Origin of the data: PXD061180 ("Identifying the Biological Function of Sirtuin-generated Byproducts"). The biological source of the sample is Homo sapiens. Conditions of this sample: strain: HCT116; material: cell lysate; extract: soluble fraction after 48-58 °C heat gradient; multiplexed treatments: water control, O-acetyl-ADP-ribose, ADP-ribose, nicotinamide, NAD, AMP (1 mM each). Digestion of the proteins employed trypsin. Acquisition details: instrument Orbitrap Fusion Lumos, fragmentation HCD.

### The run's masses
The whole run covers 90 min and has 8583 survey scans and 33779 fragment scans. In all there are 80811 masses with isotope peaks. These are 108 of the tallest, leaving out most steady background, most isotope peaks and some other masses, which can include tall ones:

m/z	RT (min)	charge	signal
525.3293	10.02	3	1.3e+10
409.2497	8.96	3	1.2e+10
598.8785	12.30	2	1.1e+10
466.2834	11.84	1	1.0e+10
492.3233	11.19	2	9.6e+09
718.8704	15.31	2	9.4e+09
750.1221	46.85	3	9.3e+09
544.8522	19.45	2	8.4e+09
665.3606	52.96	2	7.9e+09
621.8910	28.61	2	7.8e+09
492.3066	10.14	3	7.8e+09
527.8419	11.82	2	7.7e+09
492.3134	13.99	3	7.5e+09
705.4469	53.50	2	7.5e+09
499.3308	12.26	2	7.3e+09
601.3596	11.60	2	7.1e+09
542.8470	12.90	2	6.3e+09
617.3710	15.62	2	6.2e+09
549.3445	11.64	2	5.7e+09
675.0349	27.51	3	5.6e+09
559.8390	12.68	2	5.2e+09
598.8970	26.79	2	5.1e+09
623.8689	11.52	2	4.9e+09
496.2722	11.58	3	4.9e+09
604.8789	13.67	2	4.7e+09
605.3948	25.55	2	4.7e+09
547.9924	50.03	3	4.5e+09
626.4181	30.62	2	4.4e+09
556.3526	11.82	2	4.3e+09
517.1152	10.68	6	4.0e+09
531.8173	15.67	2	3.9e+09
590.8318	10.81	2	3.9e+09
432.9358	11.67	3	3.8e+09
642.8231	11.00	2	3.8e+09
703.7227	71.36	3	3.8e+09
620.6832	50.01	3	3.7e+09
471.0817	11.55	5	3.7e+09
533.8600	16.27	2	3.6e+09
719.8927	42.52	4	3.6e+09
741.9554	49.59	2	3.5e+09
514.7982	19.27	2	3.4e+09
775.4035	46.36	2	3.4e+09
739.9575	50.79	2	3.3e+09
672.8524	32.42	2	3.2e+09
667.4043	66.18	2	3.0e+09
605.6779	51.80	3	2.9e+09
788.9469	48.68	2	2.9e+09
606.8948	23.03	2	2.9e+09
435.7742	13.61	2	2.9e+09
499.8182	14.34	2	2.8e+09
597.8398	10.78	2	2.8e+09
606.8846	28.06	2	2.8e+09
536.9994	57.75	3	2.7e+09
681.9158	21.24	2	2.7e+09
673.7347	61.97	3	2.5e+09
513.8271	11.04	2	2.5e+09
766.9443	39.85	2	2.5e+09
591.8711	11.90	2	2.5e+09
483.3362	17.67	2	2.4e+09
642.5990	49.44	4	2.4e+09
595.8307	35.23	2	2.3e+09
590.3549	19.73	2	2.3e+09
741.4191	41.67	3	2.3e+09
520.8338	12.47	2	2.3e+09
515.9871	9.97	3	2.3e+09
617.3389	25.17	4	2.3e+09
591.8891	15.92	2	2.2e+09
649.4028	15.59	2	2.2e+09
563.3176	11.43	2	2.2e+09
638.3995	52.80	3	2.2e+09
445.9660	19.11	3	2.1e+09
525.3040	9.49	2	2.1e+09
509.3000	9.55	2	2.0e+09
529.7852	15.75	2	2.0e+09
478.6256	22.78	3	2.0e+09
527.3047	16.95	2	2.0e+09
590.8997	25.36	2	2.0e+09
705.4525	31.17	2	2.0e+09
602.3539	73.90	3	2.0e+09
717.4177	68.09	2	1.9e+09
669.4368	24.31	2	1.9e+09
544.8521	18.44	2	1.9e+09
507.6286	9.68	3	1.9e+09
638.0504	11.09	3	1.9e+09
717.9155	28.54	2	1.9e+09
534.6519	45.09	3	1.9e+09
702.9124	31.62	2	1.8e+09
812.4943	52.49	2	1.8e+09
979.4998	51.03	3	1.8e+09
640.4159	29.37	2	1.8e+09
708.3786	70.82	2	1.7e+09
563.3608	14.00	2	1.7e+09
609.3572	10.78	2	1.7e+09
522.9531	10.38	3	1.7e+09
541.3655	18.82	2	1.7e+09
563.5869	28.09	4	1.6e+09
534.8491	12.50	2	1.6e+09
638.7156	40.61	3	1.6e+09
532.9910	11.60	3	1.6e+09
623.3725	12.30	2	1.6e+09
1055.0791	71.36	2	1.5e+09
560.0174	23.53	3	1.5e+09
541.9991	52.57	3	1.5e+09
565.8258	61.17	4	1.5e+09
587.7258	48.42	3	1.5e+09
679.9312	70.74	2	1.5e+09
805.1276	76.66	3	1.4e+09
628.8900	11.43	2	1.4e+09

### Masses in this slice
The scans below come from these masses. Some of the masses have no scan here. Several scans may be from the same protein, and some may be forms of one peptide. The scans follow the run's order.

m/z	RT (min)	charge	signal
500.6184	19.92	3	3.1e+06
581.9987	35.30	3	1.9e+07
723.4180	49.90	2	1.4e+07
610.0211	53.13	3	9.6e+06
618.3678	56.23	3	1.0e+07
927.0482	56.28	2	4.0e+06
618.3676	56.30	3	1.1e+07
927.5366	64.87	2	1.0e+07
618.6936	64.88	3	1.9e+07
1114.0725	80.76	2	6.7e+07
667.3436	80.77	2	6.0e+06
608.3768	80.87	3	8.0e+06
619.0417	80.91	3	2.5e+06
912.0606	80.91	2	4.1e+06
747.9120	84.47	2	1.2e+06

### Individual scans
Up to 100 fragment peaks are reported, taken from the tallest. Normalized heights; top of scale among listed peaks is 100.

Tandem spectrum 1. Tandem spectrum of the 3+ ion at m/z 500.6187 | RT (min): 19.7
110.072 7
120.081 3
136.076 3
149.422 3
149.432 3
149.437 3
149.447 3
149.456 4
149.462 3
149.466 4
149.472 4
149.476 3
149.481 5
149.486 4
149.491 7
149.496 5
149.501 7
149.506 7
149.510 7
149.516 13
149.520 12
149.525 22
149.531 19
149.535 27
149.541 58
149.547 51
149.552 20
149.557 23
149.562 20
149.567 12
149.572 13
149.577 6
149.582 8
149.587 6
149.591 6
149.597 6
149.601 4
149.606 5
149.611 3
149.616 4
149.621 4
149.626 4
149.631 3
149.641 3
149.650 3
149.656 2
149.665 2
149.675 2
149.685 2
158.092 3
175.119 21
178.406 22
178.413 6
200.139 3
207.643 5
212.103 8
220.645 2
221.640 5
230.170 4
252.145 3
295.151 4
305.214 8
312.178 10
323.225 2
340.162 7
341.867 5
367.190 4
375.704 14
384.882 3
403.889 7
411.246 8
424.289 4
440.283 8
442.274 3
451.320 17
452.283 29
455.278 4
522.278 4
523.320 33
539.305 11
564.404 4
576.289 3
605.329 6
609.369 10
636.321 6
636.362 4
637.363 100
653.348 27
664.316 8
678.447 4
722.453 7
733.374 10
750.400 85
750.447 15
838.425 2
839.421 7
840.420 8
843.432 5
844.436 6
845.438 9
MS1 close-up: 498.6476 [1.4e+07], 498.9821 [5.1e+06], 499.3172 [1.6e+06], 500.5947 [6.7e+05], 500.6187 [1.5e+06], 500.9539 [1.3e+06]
Interpretation: [TMTpro]-FANLPNQVHR 99%
Ion assignments: Imm-H (110.072); Imm-F (120.081); y1-NH3 (158.092); y1 (175.119); y2-NH3 (295.151); tag ion (305.214); y2 (312.178); int(PNQ) (340.162); y6-NH3 2+ (367.190); y6 2+ (375.704); y3 (411.246); a1 (424.289); b1 (452.283); y4-NH3 (522.278); b2 (523.320); y4 (539.305); int(PNQVH) (576.289); a3 (609.369); y5-NH3 (636.321); b3 (637.363); y5 (653.348); a4 (722.453); y6-NH3 (733.374); y6 (750.400); b4 (750.447)

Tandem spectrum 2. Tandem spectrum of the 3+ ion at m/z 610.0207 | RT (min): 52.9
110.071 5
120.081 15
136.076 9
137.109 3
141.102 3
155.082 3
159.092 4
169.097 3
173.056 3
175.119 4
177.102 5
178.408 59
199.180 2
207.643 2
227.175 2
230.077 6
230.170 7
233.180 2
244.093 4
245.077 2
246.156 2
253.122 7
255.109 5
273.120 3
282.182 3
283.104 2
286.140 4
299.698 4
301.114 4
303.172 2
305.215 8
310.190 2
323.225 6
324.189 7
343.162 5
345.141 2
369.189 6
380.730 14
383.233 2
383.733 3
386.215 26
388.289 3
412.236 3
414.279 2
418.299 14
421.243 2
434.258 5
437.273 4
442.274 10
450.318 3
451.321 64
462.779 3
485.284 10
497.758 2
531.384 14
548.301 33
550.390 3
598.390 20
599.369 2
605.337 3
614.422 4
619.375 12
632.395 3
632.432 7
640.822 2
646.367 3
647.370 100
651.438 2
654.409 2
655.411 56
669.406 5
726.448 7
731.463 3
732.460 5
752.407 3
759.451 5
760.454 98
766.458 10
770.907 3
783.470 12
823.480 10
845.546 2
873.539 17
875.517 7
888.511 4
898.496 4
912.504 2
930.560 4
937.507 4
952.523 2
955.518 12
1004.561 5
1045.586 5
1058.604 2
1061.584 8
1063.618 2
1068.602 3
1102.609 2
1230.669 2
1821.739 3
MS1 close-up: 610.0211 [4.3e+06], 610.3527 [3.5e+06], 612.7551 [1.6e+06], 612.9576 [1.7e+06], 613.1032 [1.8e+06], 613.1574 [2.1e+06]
Interpretation: [TMTpro]-ENVLIGDGAGFK[TMTpro] 99%
Ion assignments: Imm-F (120.081); int(GD) (173.056); int(LI-CO) (199.180); int(LI) (227.175); int(GDG) (230.077); int(DGA) (244.093); int(IGD) (286.140); y2 2+ (299.698); int(GDGA) (301.114); tag ion (305.215); int(IGDG) (343.162); b1 (434.258); y1 (451.321); b2 (548.301); y2 (598.390); a3 (619.375); b3 (647.370); y3 (655.411); y4 (726.448); a4 (732.460); b4 (760.454); y5 (783.470); a5 (845.546); b5 (873.539); y6 (898.496); b6 (930.560); y7-H2O (937.507); y7 (955.518); b7 (1045.586); y8 (1068.602); b8 (1102.609); b10 (1230.669)

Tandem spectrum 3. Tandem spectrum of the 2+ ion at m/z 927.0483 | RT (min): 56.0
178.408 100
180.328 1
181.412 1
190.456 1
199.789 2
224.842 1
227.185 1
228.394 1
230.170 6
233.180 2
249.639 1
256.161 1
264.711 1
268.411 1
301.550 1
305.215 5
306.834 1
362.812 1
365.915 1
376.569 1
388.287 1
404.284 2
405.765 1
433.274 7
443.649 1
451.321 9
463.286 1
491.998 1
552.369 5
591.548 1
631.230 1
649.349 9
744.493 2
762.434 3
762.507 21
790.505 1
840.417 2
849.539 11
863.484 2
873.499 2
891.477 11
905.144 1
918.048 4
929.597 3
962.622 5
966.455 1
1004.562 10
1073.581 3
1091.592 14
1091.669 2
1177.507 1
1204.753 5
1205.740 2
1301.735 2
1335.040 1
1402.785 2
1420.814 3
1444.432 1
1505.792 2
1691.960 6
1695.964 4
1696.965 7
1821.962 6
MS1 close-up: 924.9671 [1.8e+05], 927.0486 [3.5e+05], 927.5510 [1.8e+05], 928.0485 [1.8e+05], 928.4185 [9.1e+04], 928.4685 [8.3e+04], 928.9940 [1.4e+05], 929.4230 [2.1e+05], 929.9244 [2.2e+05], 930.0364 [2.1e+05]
Interpretation: [TMTpro]-QTDLELSPLTK[TMTpro] 99%
Ion assignments: tag ion (305.215); b1 (433.274); y1 (451.321); y2 (552.369); b3 (649.349); y4-H2O (744.493); b4 (762.434); y4 (762.507); y5 (849.539); a5 (863.484); b5 (891.477); p-H2O 2+ (918.048); y6 (962.622); b6 (1004.562); b7-H2O (1073.581); b7 (1091.592); y7 (1091.669); y8 (1204.753); b9 (1301.735); b10 (1402.785); y10 (1420.814)

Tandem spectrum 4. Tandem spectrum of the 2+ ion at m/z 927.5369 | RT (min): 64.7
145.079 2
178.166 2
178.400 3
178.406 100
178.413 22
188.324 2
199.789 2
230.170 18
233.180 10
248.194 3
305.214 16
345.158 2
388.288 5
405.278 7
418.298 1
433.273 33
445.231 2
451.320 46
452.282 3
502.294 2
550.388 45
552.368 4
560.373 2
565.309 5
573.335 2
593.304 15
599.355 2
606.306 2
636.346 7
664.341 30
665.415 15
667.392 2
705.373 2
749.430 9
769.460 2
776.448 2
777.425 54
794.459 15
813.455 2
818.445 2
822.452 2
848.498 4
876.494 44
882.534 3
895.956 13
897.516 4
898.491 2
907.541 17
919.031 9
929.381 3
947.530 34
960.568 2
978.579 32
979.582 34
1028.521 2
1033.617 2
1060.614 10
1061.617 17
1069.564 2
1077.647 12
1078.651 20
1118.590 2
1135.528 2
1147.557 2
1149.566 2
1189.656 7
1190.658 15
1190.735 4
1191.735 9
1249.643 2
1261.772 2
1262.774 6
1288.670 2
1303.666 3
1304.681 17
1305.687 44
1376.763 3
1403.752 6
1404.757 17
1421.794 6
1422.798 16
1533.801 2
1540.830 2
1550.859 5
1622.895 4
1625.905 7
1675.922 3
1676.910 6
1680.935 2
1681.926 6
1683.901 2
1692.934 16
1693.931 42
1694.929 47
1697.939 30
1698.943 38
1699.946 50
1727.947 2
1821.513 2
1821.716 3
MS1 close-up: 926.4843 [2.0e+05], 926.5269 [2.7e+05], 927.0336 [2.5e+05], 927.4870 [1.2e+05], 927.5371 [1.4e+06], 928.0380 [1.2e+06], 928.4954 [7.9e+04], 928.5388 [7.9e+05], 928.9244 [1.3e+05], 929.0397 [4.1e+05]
Interpretation: [TMTpro]-QC[Carbamidomethyl]ALVALEDVK[TMTpro] 99%
Ion assignments: tag ion (305.214); int(C[Carbamidomethyl]AL) (345.158); a1 (405.278); b1 (433.273); y1 (451.320); y2 (550.388); a2 (565.309); b2 (593.304); a3 (636.346); b3 (664.341); y3 (665.415); a4 (749.430); y4-H2O (776.448); b4 (777.425); y4 (794.459); a5 (848.498); b5 (876.494); y5 (907.541); p-NH3 2+ (919.031); b6 (947.530); y6-H2O (960.568); y6 (978.579); y6 13C (979.582); b7 (1060.614); y7 (1077.647); b8 (1189.656); y8 (1190.735); y9 (1261.772); b9 (1304.681); b10 (1403.752); y10 (1421.794)

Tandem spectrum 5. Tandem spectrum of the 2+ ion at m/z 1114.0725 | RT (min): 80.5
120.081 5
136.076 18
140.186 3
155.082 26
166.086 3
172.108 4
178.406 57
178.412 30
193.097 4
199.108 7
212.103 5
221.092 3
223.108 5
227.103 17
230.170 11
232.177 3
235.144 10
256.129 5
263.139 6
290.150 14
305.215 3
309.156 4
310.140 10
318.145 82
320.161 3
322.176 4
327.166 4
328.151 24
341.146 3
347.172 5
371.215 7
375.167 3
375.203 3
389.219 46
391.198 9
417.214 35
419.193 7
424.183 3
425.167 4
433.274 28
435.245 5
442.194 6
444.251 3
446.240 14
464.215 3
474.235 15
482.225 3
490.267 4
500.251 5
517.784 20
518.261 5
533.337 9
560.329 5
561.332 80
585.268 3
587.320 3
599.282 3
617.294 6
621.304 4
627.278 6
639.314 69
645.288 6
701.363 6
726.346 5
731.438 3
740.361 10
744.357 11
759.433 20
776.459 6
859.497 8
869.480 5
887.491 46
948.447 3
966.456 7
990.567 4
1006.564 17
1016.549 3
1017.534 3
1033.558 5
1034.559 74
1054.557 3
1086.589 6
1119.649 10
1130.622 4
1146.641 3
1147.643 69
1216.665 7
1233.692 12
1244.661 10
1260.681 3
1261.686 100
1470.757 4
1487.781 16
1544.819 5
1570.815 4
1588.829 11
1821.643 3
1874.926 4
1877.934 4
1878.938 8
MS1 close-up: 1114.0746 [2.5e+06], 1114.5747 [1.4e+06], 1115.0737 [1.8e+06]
Interpretation: [TMTpro]-QQPTQFINPETPGYVGF 99%
Ion assignments: Imm-F (120.081); Imm-Y (136.076); int(PG) (155.082); y1 (166.086); int(GY-CO) (193.097); int(PT) (199.108); int(NP) (212.103); int(GY) (221.092); y2 (223.108); int(PE) (227.103); int(YV-CO) (235.144); int(TPG) (256.129); int(YV) (263.139); tag ion (305.215); int(QPT-H2O) (309.156); int(PET-H2O) (310.140); int(PGY) (318.145); int(GYV) (320.161); y3 (322.176); int(QPT) (327.166); int(PET) (328.151); int(NPE) (341.146); int(FIN) (375.203); int(QFI) (389.219); int(PGYV) (417.214); int(TPGY) (419.193); b1 (433.274); int(NPET) (442.194); int(PTQF) (474.235); int(PETPG) (482.225); int(TQFI) (490.267); a2 (533.337); b2 (561.332); int(PTQFI) (587.320); y6 (639.314); int(PETPGY) (645.288); int(PTQFIN) (701.363); a4 (731.438); y7 (740.361); b4 (759.433); a5 (859.497); b5-H2O (869.480); b5 (887.491); y9-H2O (948.447); y9 (966.456); a6 (1006.564); b6-H2O (1016.549); b6-NH3 (1017.534); b6 (1034.559); a7 (1119.649); b7-NH3 (1130.622); b7 (1147.643); a8 (1233.692); b8-NH3 (1244.661); b8 (1261.686); b10-NH3 (1470.757); b10 (1487.781); b11-H2O (1570.815); b11 (1588.829)

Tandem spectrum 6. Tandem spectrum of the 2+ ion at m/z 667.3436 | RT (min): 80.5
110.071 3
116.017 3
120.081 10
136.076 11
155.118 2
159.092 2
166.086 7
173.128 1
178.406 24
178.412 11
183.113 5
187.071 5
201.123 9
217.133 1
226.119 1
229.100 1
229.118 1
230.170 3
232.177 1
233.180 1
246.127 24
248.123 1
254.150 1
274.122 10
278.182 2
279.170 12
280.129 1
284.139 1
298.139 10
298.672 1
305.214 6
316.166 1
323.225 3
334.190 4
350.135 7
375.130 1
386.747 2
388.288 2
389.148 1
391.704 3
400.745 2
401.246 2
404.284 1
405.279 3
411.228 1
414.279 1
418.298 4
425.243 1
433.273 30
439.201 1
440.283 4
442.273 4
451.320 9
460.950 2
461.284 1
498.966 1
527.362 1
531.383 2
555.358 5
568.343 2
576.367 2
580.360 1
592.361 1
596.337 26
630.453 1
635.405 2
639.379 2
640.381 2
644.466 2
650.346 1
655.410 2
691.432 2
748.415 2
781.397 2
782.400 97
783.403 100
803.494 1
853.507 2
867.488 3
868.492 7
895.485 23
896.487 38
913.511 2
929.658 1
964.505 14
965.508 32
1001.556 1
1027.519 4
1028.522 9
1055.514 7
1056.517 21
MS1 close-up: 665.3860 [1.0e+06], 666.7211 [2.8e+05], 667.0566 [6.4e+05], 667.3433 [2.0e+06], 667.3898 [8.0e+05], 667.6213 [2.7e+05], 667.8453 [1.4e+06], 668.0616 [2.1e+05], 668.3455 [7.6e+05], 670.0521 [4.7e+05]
Interpretation: [TMTpro]-QYADIC[Carbamidomethyl]LF 99%
Ion assignments: Imm-F (120.081); Imm-Y (136.076); y1 (166.086); y2 (279.170); tag ion (305.214); int(YAD) (350.135); int(DIC[Carbamidomethyl]) (389.148); a1 (405.279); b1 (433.273); y3 (439.201); a2 (568.343); b2 (596.337); a3 (639.379); b3-NH3 (650.346); b4 (782.400); a5 (867.488); b5 (895.485); a6 (1027.519); b6 (1055.514)

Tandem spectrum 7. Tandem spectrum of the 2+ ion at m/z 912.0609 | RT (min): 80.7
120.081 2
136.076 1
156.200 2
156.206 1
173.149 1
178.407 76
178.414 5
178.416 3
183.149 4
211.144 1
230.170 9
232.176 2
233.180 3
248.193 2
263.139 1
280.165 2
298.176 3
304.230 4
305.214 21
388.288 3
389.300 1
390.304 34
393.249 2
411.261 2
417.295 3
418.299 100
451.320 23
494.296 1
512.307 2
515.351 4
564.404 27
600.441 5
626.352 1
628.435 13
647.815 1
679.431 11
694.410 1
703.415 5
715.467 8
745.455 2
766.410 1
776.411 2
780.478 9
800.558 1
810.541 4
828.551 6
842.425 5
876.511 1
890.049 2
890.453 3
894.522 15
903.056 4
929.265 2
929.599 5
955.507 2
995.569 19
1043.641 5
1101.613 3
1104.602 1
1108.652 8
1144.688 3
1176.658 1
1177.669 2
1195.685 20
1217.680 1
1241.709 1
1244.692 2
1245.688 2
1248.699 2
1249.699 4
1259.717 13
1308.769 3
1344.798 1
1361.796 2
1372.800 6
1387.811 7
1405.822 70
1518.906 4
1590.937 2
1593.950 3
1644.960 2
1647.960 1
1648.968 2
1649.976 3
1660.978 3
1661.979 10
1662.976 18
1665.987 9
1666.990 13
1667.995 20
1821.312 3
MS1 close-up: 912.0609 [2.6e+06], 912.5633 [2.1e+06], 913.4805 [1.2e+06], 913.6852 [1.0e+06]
Interpretation: [TMTpro]-LPISLTNTDLK[TMTpro] 99%
Ion assignments: int(PI-CO) (183.149); int(PI) (211.144); int(PIS-H2O) (280.165); int(PIS) (298.176); tag ion (305.214); a1 (390.304); int(PISL) (411.261); b1 (418.299); y1 (451.320); int(PISLT) (512.307); b2 (515.351); y2 (564.404); a3 (600.441); int(PISLTN) (626.352); b3 (628.435); y3 (679.431); y10-H2O 2+ (694.410); y10 2+ (703.415); b4 (715.467); y4 (780.478); a5 (800.558); b5-H2O (810.541); b5 (828.551); y5-H2O (876.511); y5 (894.522); p-H2O 2+ (903.056); b6 (929.599); y6 (995.569); b7 (1043.641); y7 (1108.652); b8 (1144.688); y8-H2O (1177.669); y8 (1195.685); b9-H2O (1241.709); b9 (1259.717); y9 (1308.769); a10 (1344.798); b10 (1372.800); y10-H2O (1387.811); y10 (1405.822)

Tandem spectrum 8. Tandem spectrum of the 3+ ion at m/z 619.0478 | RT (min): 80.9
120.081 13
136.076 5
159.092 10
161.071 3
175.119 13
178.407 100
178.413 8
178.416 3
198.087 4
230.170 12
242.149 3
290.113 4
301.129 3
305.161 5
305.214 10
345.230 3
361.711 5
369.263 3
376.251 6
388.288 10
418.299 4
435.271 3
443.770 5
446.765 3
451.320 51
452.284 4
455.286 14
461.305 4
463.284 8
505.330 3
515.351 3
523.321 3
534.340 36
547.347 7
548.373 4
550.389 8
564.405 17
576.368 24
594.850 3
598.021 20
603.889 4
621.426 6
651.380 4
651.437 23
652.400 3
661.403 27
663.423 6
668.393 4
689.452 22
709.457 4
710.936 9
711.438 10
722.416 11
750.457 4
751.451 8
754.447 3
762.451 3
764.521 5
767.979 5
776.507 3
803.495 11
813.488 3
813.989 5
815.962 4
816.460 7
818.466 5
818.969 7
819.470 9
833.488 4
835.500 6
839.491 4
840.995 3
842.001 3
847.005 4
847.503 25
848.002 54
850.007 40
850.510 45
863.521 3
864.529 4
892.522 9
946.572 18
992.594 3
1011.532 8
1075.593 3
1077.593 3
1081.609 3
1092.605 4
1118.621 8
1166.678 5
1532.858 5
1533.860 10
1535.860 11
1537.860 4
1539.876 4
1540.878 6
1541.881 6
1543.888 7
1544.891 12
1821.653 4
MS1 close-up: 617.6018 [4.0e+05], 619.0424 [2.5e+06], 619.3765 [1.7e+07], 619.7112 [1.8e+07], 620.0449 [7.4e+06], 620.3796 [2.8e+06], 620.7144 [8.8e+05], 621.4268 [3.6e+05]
Interpretation: [TMTpro]-K[TMTpro]GDLALDVLFR 99%
Ion assignments: Imm-F (120.081); y1 (175.119); y2-NH3 (305.161); tag ion (305.214); b1 2+ (369.263); y3 (435.271); b3 2+ (455.286); y4 (534.340); b5 2+ (547.347); b6 2+ (603.889); b7-H2O 2+ (652.400); b7 2+ (661.403); b8 2+ (710.936); b8 2+ 13C (711.438); y6 (762.451); y7-NH3 (816.460); y7 (833.488); y8 (946.572); y10 (1118.621)

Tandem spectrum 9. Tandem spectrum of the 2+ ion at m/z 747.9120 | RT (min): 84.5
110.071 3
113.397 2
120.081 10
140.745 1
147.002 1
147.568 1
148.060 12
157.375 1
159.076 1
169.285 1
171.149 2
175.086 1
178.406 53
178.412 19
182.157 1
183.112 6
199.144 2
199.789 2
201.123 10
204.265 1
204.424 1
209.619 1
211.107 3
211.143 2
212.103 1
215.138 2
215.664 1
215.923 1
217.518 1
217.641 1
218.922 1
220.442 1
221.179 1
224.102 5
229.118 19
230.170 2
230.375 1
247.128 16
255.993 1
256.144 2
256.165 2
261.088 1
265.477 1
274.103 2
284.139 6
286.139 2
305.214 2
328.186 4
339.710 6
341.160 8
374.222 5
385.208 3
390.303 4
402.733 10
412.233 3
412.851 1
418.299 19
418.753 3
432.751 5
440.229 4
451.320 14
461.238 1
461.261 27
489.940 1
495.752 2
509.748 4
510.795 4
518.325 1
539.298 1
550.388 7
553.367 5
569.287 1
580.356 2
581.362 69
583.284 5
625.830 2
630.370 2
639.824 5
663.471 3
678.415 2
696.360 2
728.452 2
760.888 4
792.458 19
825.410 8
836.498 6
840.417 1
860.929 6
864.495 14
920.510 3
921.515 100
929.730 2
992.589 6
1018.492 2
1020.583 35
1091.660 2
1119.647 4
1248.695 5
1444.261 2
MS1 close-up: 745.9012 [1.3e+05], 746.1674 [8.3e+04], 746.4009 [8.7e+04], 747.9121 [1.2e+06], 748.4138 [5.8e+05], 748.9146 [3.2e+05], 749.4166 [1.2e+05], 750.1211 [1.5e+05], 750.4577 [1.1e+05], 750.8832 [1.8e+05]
Interpretation: [TMTpro]-LYPWGVVEVE 99%
Ion assignments: y1 (148.060); int(VV-CO) (171.149); int(VV) (199.144); y2-H2O (229.118); y2 (247.128); int(PW-CO) (256.144); int(GVV) (256.165); int(PW) (284.139); tag ion (305.214); int(VVE) (328.186); int(PWG) (341.160); int(GVVE) (385.208); a1 (390.303); b1 (418.299); int(PWGV) (440.229); int(PWGVV) (539.298); a2 (553.367); b2 (581.362); b3 (678.415); a4 (836.498); b4 (864.495); b5 (921.515); a6 (992.589); b6 (1020.583); a7 (1091.660); b7 (1119.647); b8 (1248.695)

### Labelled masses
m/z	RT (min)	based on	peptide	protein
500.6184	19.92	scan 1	[TMTpro]-FANLPNQVHR	SEPTIN2
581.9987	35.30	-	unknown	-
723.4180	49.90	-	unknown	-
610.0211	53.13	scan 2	[TMTpro]-ENVLIGDGAGFK[TMTpro]	ACADM
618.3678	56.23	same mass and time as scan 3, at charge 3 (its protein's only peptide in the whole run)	[TMTpro]-QTDLELSPLTK[TMTpro]	SKA2 (rests on one peptide)
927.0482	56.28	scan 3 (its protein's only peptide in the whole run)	[TMTpro]-QTDLELSPLTK[TMTpro]	SKA2 (rests on one peptide)
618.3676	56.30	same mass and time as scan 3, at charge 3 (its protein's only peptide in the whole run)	[TMTpro]-QTDLELSPLTK[TMTpro]	SKA2 (rests on one peptide)
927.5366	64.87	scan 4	[TMTpro]-QC[Carbamidomethyl]ALVALEDVK[TMTpro]	PFKFB2
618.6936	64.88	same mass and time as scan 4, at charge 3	[TMTpro]-QC[Carbamidomethyl]ALVALEDVK[TMTpro]	PFKFB2
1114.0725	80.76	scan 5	[TMTpro]-QQPTQFINPETPGYVGF	SEPTIN2
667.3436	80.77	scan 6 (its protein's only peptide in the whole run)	[TMTpro]-QYADIC[Carbamidomethyl]LF	ARRB1 (or a close relative) (rests on one peptide)
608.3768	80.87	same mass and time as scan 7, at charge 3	[TMTpro]-LPISLTNTDLK[TMTpro]	MED16
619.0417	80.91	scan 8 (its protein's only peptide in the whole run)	[TMTpro]-K[TMTpro]GDLALDVLFR	CARD8 (rests on one peptide)
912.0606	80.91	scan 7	[TMTpro]-LPISLTNTDLK[TMTpro]	MED16
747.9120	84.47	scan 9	[TMTpro]-LYPWGVVEVE	SEPTIN2

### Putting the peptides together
- Scans 1, 5 and 9: 3 peptides of Septin-2 (SEPTIN2, Q15019). These scans cover residues 4-29 and 257-266 of its 361 residues.